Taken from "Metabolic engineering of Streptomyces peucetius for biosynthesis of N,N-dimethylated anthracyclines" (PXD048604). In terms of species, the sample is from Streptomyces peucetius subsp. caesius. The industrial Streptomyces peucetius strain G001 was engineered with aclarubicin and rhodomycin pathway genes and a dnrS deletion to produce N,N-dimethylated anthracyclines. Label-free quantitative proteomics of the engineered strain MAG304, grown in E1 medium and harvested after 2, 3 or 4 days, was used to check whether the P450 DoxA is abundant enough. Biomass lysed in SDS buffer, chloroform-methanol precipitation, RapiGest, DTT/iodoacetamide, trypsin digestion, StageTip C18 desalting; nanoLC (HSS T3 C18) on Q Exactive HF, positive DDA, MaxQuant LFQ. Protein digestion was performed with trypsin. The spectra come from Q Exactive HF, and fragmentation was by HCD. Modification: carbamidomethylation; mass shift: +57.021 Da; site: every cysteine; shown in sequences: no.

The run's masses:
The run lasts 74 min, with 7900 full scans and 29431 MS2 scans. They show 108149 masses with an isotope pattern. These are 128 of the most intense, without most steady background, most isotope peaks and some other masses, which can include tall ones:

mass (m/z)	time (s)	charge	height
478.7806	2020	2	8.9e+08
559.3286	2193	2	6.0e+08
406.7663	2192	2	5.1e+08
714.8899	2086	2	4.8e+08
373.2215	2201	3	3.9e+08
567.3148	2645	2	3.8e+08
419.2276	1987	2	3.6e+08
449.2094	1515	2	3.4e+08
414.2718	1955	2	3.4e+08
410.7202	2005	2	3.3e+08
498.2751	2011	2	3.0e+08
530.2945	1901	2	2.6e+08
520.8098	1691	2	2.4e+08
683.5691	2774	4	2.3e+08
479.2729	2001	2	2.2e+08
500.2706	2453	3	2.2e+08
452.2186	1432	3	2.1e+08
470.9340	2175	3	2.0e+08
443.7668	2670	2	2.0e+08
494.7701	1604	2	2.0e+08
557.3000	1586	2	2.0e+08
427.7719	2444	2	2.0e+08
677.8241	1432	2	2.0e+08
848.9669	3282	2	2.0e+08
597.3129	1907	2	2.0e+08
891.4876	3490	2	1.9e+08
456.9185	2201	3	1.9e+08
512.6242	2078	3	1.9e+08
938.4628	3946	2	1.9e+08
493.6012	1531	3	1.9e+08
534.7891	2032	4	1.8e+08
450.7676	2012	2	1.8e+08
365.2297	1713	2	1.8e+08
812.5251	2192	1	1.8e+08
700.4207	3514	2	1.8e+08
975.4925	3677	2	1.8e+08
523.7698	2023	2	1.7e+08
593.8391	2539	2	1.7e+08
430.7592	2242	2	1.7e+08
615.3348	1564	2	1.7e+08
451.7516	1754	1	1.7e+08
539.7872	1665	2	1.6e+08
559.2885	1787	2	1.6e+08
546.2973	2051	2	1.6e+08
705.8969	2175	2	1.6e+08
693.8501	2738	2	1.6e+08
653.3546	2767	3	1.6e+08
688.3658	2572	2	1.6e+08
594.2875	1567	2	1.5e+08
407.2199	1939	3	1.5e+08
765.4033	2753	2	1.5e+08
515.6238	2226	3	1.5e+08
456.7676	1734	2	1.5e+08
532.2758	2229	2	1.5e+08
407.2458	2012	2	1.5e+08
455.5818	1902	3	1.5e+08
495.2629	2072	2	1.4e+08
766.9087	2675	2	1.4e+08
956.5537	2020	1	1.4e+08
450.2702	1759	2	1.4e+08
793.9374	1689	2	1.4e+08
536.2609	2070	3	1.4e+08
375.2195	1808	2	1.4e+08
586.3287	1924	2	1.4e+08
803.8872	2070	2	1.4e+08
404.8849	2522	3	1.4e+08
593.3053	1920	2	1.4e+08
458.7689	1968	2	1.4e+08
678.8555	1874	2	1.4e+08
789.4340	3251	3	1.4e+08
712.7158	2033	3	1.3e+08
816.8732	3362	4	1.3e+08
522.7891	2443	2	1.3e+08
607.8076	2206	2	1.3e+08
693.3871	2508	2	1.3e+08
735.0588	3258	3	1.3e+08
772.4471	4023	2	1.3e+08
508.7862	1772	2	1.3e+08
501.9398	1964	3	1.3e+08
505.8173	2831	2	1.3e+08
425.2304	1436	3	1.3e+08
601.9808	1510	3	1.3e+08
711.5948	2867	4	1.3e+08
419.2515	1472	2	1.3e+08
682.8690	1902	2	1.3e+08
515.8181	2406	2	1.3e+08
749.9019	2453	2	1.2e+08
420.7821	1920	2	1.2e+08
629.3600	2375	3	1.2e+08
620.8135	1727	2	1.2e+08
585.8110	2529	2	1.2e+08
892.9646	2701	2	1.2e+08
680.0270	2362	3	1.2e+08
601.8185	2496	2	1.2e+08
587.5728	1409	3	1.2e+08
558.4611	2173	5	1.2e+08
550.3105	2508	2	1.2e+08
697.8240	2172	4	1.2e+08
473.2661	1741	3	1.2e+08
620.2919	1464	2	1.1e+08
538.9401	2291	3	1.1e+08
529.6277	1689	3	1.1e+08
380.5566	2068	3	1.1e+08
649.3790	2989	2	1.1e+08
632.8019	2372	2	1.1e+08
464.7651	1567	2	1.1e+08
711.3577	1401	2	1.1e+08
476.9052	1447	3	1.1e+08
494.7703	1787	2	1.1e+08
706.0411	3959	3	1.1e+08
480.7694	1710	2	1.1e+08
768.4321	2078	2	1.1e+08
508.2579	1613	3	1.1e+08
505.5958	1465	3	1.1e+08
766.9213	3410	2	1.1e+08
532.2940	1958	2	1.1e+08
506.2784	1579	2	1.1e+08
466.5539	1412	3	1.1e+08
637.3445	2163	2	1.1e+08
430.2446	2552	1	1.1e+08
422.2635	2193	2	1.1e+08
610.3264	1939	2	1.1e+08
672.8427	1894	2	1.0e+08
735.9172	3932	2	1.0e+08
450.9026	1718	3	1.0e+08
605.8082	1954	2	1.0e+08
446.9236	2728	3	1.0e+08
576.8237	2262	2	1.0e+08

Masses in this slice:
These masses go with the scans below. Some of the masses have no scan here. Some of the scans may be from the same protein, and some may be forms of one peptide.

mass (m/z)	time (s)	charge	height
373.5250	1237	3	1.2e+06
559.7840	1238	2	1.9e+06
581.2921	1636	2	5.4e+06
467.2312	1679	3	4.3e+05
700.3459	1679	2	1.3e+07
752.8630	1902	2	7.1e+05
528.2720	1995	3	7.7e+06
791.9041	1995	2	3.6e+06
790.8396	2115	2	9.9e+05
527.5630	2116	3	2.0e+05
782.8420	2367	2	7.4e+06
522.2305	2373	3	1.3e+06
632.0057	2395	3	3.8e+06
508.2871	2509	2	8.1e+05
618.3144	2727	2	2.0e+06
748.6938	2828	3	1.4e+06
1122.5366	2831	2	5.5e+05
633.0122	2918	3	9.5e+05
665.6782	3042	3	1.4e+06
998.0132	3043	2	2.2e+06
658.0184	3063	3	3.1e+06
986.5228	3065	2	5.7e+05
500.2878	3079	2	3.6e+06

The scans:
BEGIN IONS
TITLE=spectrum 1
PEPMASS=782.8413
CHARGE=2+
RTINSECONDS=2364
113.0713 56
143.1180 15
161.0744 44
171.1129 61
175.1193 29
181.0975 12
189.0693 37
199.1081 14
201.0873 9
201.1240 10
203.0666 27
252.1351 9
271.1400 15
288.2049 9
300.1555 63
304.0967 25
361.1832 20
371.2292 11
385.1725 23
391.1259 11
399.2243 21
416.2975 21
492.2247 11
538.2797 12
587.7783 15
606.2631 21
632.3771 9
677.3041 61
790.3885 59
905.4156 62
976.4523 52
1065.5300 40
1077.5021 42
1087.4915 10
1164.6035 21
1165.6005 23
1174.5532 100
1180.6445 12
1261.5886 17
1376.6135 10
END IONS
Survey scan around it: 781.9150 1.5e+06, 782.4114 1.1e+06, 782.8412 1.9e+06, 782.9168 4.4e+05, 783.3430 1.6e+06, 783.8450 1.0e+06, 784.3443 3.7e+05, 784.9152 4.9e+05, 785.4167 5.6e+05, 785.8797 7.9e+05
Peptide: GMDSPTADIANMGER
Posterior probability: 99%
Close rivals: none
Ion assignments: y11 = 1174.55 | y8 = 905.42 | y6 = 677.30 | y7 = 790.39 | y9 = 976.45 | a2 = 161.07 | y10 = 1077.50 | b2 = 189.07 | y1 = 175.12 | int(DS) = 203.07 | b3 = 304.10 | int(PTAD) = 385.17 | y5 = 606.26 | y3 = 361.18 | y12 = 1261.59 | y11(2+) = 587.78 | int(PT) = 199.11 | int(PT-H2O) = 181.10 | y4 = 492.22 | b4 = 391.13 | y13 = 1376.61
Likely interfering peptide: VAEVVGNFDTDLRK, charge 2, m/z 781.91; its peaks: b2 = 171.11 | b3 = 300.16 | b4 = 399.22 | y3 = 416.30 | y5 = 632.38 | y9 = 1065.53 | y10 = 1164.60

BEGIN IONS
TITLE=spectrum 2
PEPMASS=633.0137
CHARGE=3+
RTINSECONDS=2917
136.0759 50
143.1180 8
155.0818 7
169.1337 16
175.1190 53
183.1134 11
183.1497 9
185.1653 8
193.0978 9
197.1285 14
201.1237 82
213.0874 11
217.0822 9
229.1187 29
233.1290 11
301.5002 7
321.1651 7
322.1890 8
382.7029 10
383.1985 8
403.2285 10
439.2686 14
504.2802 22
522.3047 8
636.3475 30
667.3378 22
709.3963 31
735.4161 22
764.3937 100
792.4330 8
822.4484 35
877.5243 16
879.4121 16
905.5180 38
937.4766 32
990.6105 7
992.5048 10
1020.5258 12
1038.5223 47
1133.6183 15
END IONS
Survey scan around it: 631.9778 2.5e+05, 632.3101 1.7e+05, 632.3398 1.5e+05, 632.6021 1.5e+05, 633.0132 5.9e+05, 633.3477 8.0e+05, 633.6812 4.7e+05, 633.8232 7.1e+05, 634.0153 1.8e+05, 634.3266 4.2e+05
Peptide: LDGRPIGPVIDPYTIDR
Posterior probability: 99%
Close rivals: none
Ion assignments: y6 = 764.39 | a2 = 201.12 | y1 = 175.12 | imm(Y) = 136.08 | b9 = 905.52 | b7 = 709.40 | b2 = 229.12 | y4 = 504.28 | y5 = 667.34 | a9 = 877.52 | y7 = 879.41 | int(PV-CO) = 169.13 | b11 = 1133.62 | int(PV) = 197.13 | int(DP) = 213.09 | y6(2+) = 382.70 | y8 = 992.50 | y3 = 403.23 | int(GP) = 155.08
Likely interfering peptide: DLTDSVNTVFR, charge 2, m/z 633.82; its peaks: y2 = 322.19 | y4 = 522.30 | y5 = 636.35 | y6 = 735.42 | y7 = 822.45 | y8 = 937.48 | y9 = 1038.52

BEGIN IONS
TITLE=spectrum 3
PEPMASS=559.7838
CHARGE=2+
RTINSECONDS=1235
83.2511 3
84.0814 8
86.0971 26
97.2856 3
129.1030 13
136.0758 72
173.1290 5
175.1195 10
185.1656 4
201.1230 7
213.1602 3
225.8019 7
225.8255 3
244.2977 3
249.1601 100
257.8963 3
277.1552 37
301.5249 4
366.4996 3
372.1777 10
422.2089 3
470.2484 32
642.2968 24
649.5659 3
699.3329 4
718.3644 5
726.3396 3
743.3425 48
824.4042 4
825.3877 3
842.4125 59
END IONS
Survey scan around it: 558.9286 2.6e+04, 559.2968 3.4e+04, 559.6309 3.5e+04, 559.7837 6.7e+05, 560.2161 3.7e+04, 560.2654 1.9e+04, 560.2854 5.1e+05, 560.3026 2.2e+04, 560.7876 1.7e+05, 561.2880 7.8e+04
Peptide: YIVTGDGHTR
Posterior probability: 99%
Close rivals: none
Ion assignments: a2 = 249.16 | imm(Y) = 136.08 | y8 = 842.41 | y7 = 743.34 | b2 = 277.16 | y4 = 470.25 | imm(L/I) = 86.10 | y6 = 642.30 | y1 = 175.12 | y7(2+) = 372.18 | int(VT) = 201.12 | int(VT-CO) = 173.13 | y8-H2O = 824.40 | int(IV-CO) = 185.17 | b8(2+) = 422.21 | b8-H2O = 825.39 | int(IV) = 213.16

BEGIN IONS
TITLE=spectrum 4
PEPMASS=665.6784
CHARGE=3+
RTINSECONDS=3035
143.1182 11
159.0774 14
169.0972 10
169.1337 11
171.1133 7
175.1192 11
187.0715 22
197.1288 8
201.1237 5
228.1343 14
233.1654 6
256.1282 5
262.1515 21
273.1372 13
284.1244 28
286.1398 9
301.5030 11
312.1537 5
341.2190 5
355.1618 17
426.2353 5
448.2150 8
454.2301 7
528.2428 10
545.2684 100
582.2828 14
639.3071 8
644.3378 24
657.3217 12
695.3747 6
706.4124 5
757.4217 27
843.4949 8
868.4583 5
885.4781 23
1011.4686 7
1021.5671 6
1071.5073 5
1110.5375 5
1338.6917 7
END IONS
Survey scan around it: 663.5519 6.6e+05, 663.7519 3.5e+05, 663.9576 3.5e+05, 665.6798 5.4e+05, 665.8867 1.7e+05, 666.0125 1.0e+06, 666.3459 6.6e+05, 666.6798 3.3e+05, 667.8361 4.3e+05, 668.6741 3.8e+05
Peptide: DAVGGSGLPADAVQLVPGESR
Posterior probability: 99%
Close rivals: none
Ion assignments: y5 = 545.27 | int(PAD) = 284.12 | y7 = 757.42 | y6 = 644.34 | y8 = 885.48 | b2 = 187.07 | y2 = 262.15 | int(PADA) = 355.16 | a2 = 159.08 | int(VQ) = 228.13 | y5(2+) = 273.14 | b8 = 657.32 | int(VP-CO) = 169.13 | y1 = 175.12 | int(AV-CO) = 143.12 | int(PA) = 169.10 | y5-NH3 = 528.24 | b3 = 286.14 | y4 = 448.22 | int(VP) = 197.13 | b8-H2O = 639.31 | int(PADAV) = 454.23 | int(AV) = 171.11 | b12 = 1011.47 | y13 = 1338.69 | y8-NH3 = 868.46 | b13 = 1110.54 | int(VQL) = 341.22

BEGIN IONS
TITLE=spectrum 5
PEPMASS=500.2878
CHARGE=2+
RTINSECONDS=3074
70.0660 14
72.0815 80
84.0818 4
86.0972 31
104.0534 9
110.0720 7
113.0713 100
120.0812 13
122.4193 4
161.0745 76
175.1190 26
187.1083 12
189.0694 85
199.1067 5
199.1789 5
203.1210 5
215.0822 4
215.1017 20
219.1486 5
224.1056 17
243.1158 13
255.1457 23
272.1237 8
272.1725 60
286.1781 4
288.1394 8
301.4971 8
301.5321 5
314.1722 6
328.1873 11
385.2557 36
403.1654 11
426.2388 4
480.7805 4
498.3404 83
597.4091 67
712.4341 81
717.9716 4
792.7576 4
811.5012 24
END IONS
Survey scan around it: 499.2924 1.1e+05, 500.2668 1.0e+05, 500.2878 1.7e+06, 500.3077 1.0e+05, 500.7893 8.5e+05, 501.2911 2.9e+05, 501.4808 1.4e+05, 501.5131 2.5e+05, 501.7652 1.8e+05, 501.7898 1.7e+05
Peptide: GMVDVLIPR
Posterior probability: 99%
Close rivals: none
Ion assignments: b2 = 189.07 | y4 = 498.34 | y6 = 712.43 | imm(V) = 72.08 | a2 = 161.07 | y5 = 597.41 | y2 = 272.17 | y3 = 385.26 | imm(L/I) = 86.10 | y1 = 175.12 | y7 = 811.50 | y2-NH3 = 255.15 | int(VD) = 215.10 | imm(P) = 70.07 | int(VD-CO) = 187.11 | b4 = 403.17 | int(DVL) = 328.19 | imm(M) = 104.05 | b3 = 288.14 | int(VDV) = 314.17

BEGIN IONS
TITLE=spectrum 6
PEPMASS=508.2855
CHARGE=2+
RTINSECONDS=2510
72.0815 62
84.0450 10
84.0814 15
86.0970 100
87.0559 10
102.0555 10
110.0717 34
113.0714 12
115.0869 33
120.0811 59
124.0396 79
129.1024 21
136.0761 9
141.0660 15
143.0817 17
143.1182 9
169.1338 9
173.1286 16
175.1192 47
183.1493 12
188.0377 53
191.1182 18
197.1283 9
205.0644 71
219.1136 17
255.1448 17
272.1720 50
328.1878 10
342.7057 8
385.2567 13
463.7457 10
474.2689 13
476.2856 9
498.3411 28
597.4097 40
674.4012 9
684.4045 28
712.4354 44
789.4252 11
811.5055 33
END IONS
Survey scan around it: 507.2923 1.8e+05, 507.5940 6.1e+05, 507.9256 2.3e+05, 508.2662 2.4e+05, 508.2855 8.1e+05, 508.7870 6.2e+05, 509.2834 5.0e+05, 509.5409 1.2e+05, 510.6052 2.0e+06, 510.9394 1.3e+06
Against scan 5, the neutral mass is about 16.00 Da heavier. Shared peaks include scan 5's y1, y2, y3, y4, y5, y6 and y7. Moved by the same mass: that scan's b2 to 205.06.
Peptide: GM(ox)VDVLIPR
Posterior probability: 99%
Close rivals: none
Ion assignments: imm(L/I) = 86.10 | b2 = 205.06 | imm(V) = 72.08 | y2 = 272.17 | y1 = 175.12 | y6 = 712.44 | y5 = 597.41 | y7 = 811.51 | y4 = 498.34 | y2-NH3 = 255.14 | b2-CH4SO = 141.07 | y3 = 385.26 | int(DVL) = 328.19 | precursor-CH4SO(2+) = 476.29

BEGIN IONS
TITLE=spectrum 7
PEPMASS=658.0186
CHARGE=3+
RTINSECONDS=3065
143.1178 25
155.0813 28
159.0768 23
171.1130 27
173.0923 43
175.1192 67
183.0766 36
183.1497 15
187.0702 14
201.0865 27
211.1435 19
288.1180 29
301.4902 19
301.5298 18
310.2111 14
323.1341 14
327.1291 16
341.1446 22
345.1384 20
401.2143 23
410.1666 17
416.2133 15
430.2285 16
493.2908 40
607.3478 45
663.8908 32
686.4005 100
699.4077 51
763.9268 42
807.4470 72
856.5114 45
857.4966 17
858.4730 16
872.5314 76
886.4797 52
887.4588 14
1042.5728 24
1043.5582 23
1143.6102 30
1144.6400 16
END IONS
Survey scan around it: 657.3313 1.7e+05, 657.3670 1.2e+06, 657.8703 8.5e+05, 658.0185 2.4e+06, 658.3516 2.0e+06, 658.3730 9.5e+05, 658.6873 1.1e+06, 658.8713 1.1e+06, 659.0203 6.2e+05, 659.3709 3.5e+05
Peptide: EAGTSEAIIDRLTLTPER
Posterior probability: 99%
Close rivals: none
Ion assignments: y14(2+) = 807.45 | y1 = 175.12 | y16(2+) = 886.48 | y12(2+) = 699.41 | y10(2+) = 607.35 | a2 = 173.09 | y13(2+) = 763.93 | y8(2+) = 493.29 | b2-H2O = 183.08 | y11(2+) = 663.89 | int(SEA) = 288.12 | b2 = 201.09 | int(GT) = 159.08 | y3 = 401.21 | b4-H2O = 341.14

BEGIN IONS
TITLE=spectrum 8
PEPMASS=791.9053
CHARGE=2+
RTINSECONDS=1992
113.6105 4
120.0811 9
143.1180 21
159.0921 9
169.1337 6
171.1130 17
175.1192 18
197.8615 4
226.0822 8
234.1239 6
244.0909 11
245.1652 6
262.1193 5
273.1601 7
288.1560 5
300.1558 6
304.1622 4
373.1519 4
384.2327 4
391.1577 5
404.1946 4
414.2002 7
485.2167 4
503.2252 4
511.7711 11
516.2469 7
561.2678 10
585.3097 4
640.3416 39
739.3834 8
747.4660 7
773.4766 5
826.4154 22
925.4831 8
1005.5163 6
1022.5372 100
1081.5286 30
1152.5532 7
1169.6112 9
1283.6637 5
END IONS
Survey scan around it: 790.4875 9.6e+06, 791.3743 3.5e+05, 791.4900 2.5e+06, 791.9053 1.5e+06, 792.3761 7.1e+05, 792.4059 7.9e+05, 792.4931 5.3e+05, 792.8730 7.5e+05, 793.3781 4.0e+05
Peptide: AVENFPVSGQHLER
Posterior probability: 99%
Close rivals: none
Ion assignments: y9 = 1022.54 | y7 = 826.42 | a2 = 143.12 | y1 = 175.12 | b2 = 171.11 | y9(2+) = 511.77 | int(EN) = 244.09 | b5 = 561.27 | imm(F) = 120.08 | y10 = 1169.61 | y6 = 739.38 | int(EN-H2O) = 226.08 | y8 = 925.48 | b4 = 414.20 | int(NF-CO) = 234.12 | b3 = 300.16 | y9-NH3 = 1005.52 | y11 = 1283.66 | int(NF) = 262.12 | y2 = 304.16 | y10(2+) = 585.31

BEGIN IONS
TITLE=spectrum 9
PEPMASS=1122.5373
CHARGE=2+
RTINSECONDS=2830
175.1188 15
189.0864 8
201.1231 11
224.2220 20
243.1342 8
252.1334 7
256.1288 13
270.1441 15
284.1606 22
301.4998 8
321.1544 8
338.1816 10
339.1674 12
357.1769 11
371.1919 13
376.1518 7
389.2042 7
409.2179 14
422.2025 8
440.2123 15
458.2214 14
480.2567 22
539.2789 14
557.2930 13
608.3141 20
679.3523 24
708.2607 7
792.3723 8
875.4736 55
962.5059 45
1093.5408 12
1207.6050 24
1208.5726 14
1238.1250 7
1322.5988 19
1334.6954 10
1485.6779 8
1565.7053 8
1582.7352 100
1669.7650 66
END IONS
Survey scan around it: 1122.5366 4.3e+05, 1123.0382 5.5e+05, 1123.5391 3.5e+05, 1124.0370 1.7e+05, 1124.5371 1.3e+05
Peptide: TSLSSVSPYDNMSPVAQAAYR
Posterior probability: 99%
Close rivals: none
Ion assignments: y14 = 1582.74 | y15 = 1669.77 | y8 = 875.47 | y9 = 962.51 | y6 = 679.35 | b3-H2O = 284.16 | y4 = 480.26 | y5 = 608.31 | y1 = 175.12 | y3 = 409.22 | b5-H2O = 458.22 | b6-H2O = 557.29 | b4-H2O = 371.19 | y10 = 1093.54 | int(SL) = 201.12 | y2 = 338.18 | b15 = 1565.71 | y2-NH3 = 321.15 | b2 = 189.09 | y13 = 1485.68 | int(PYD) = 376.15 | b4 = 389.20 | int(PYDNMS) = 708.26

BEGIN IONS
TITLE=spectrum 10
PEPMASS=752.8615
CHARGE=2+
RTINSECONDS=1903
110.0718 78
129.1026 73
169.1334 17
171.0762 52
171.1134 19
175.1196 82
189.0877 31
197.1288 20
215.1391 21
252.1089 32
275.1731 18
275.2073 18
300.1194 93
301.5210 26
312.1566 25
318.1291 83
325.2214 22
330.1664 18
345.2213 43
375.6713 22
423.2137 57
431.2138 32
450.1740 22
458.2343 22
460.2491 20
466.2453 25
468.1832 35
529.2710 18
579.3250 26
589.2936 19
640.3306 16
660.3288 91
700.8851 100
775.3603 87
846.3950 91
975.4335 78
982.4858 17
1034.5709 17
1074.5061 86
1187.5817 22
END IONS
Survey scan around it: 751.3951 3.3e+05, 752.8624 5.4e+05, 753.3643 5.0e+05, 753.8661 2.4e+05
Peptide: TSEIVEAN(deam)AEDVAR
Posterior probability: 99%
Close rivals: none
Ion assignments: b3-H2O = 300.12 | y8 = 846.40 | y6 = 660.33 | y7 = 775.36 | y10 = 1074.51 | b3 = 318.13 | y1 = 175.12 | y9 = 975.43 | b2-H2O = 171.08 | y3 = 345.22 | b4 = 431.21 | b2 = 189.09 | int(SEI-H2O) = 312.16 | y11 = 1187.58 | y4 = 460.25 | int(VA) = 171.11 | y5 = 589.29 | int(SEI) = 330.17

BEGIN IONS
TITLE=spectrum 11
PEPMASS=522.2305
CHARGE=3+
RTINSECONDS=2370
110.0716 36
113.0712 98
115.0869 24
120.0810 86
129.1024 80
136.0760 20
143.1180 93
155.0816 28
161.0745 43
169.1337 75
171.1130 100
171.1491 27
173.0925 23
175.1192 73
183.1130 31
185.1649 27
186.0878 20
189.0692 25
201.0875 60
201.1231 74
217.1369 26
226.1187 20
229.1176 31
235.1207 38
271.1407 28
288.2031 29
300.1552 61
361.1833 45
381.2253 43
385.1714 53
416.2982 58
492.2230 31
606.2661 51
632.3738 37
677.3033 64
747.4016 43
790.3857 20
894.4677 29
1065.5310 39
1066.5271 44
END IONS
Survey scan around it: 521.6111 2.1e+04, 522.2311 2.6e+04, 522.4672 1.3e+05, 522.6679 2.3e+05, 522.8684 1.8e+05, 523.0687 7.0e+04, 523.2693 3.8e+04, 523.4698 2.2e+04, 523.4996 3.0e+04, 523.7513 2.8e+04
Same neutral mass as scan 1, in a different charge state and at about the same time. Recurring here: scan 1's b2, y1, y3, y4, y5, y6 and y7.
Peptide: GMDSPTADIANMGER
Posterior probability: 99%
Close rivals: none
Ion assignments: y1 = 175.12 | y6 = 677.30 | y5 = 606.27 | y3 = 361.18 | a2 = 161.07 | y4 = 492.22 | b2 = 189.07 | y7 = 790.39
Likely interfering peptide: VAEVVGNFDTDLRK, charge 3, m/z 521.61; its peaks: b2 = 171.11 | b3 = 300.16 | y3 = 416.30 | y5 = 632.37 | y6 = 747.40 | y7 = 894.47 | y9 = 1065.53

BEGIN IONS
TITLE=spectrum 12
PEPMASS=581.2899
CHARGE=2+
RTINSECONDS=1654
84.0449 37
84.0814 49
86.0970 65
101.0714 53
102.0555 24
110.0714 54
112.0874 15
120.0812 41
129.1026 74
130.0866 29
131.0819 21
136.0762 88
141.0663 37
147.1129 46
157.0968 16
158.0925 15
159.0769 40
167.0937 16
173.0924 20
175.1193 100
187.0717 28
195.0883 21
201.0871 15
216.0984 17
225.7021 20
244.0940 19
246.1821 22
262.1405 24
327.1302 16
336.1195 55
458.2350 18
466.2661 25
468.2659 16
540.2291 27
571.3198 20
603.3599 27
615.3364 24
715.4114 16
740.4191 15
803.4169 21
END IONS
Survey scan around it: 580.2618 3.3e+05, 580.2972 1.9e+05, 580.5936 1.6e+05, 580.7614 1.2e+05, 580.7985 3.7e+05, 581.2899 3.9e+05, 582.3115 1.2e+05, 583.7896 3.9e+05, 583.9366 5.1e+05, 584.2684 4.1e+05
Peptide: EAGTSEAIIDR
Posterior probability: 90%
Close rivals: none
Ion assignments: y1 = 175.12 | imm(L/I) = 86.10 | imm(E-H2O) = 84.04 | a1 = 102.06 | y7 = 803.42 | a2 = 173.09 | imm(R-NH3) = 112.09 | b2 = 201.09 | y1-NH3 = 158.09

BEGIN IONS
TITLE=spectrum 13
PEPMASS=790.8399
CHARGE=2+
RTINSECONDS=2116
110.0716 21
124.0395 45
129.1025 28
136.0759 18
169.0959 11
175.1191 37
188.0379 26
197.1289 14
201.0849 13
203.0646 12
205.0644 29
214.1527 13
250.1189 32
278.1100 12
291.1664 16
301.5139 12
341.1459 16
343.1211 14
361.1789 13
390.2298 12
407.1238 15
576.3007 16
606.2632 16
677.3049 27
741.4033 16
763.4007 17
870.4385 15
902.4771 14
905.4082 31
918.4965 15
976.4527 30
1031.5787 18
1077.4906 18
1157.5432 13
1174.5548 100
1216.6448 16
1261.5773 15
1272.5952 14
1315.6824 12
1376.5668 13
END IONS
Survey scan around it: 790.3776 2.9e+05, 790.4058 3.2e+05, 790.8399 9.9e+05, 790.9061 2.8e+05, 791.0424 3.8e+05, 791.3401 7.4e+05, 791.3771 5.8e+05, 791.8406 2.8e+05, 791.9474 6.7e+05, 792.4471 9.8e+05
Against scan 11, the neutral mass is about 16.00 Da heavier. Shared peaks include that scan's y1, y5 and y6. Shifted by that mass: scan 11's b2 to 205.06.
Peptide: GM(ox)DSPTADIANMGER
Posterior probability: 99%
Close rivals: none
Ion assignments: y11 = 1174.55 | y1 = 175.12 | y8 = 905.41 | y9 = 976.45 | b2 = 205.06 | y6 = 677.30 | y10 = 1077.49 | y5 = 606.26 | y12 = 1261.58 | b4 = 407.12 | int(DS) = 203.06

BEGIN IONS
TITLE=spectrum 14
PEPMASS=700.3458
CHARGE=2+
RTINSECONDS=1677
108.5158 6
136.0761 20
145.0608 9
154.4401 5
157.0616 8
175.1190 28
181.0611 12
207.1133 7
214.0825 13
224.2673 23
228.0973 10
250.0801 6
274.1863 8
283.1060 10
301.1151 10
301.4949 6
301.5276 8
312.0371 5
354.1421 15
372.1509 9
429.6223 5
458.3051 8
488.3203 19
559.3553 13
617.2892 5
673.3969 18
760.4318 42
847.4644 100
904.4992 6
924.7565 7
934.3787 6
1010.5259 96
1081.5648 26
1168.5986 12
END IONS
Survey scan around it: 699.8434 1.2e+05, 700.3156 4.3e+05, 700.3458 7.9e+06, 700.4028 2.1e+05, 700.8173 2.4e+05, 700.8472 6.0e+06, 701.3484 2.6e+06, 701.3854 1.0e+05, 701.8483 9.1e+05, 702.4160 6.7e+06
Peptide: GSSSAYSSNTALVR
Posterior probability: 99%
Close rivals: none
Ion assignments: y8 = 847.46 | y9 = 1010.53 | y7 = 760.43 | y1 = 175.12 | y10 = 1081.56 | imm(Y) = 136.08 | y6 = 673.40 | b3-H2O = 214.08 | y5 = 559.36 | y11 = 1168.60 | b4-H2O = 301.12 | b2 = 145.06 | b5-H2O = 372.15 | y4 = 458.31 | y2 = 274.19

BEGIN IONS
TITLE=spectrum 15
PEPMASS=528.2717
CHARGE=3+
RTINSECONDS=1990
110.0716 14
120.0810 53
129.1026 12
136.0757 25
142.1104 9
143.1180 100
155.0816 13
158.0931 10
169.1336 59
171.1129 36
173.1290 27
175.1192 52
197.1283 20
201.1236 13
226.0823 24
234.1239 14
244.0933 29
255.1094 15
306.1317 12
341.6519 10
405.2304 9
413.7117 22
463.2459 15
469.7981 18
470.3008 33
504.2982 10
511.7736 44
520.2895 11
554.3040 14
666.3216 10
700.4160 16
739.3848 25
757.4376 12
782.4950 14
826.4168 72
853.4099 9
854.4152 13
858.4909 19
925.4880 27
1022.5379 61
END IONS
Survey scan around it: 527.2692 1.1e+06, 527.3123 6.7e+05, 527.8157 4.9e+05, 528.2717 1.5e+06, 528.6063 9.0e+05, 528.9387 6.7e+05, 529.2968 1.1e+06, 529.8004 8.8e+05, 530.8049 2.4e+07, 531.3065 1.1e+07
The same neutral mass as scan 8, in a different charge state and at about the same time. Shared peaks include scan 8's b2, y1, y6, y7, y8, y9 and y9(2+).
Peptide: AVENFPVSGQHLER
Posterior probability: 99%
Close rivals: none
Ion assignments: a2 = 143.12 | y7 = 826.42 | y9 = 1022.54 | int(PV-CO) = 169.13 | imm(F) = 120.08 | y1 = 175.12 | y9(2+) = 511.77 | b2 = 171.11 | int(EN) = 244.09 | y8 = 925.49 | y6 = 739.38 | int(EN-H2O) = 226.08 | y7(2+) = 413.71 | int(PV) = 197.13 | y8(2+) = 463.25 | y4 = 554.30 | imm(H) = 110.07 | y1-NH3 = 158.09

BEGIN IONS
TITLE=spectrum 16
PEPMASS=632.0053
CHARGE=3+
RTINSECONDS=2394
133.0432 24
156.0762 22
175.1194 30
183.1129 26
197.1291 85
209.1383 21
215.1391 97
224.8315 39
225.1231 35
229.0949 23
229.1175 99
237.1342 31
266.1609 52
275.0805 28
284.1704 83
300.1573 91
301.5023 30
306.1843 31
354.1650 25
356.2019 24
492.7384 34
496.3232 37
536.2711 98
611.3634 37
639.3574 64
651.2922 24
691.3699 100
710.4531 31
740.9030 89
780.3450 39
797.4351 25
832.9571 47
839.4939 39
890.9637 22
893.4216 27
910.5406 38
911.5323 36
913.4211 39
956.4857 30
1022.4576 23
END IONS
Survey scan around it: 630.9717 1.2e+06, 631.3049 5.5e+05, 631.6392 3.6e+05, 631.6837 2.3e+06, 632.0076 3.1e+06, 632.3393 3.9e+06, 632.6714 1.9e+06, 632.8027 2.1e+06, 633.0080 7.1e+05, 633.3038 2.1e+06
Peptide: AQRPSVCNAAETLLVHK
Posterior probability: 99%
Close rivals: none
Ion assignments: y2 = 284.17 | b6 = 639.36 | y2-H2O = 266.16 | b8 = 913.42 | y7 = 839.49 | y8 = 910.54 | y4 = 496.32 | a6 = 611.36 | b9(2+) = 492.74 | y6 = 710.45 | b3 = 356.20 | imm(C(cam)) = 133.04
Likely interfering peptide: EIELEDPYEK, charge 2, m/z 632.80; its peaks: y4 = 536.27 | y5 = 651.29 | y7 = 893.42 | y8 = 1022.46

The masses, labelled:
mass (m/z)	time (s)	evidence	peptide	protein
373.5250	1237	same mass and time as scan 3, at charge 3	YIVTGDGHTR	proA
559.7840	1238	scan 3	YIVTGDGHTR	proA
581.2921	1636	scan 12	EAGTSEAIIDR	proA
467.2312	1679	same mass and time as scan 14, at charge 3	GSSSAYSSNTALVR	proA
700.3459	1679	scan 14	GSSSAYSSNTALVR	proA
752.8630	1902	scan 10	TSEIVEAN(deam)AEDVAR	proA
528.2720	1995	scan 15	AVENFPVSGQHLER	-
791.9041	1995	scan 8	AVENFPVSGQHLER	-
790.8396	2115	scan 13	GM(ox)DSPTADIANMGER	-
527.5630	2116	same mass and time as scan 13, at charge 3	GM(ox)DSPTADIANMGER	-
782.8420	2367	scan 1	GMDSPTADIANMGER	-
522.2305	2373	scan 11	GMDSPTADIANMGER	-
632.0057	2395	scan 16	AQRPSVCNAAETLLVHK	proA
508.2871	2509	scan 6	GM(ox)VDVLIPR	proA
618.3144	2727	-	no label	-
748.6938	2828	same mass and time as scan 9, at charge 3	TSLSSVSPYDNMSPVAQAAYR	proA
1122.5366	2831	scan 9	TSLSSVSPYDNMSPVAQAAYR	proA
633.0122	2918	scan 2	LDGRPIGPVIDPYTIDR	-
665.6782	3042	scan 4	DAVGGSGLPADAVQLVPGESR	proA
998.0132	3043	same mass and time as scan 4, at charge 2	DAVGGSGLPADAVQLVPGESR	proA
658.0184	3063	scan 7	EAGTSEAIIDRLTLTPER	proA
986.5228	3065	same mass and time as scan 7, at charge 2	EAGTSEAIIDRLTLTPER	proA
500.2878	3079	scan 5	GMVDVLIPR	proA

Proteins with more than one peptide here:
- Scans 3, 4, 5, 6, 7, 9, 10, 12, 14 and 16: 9 peptides of Gamma-glutamyl phosphate reductase (proA, A0ABY6I536). These scans cover residues 2-22, 53-66, 69-86, 158-171, 175-195, 206-214, 261-277 and 421-430 of its 430 residues.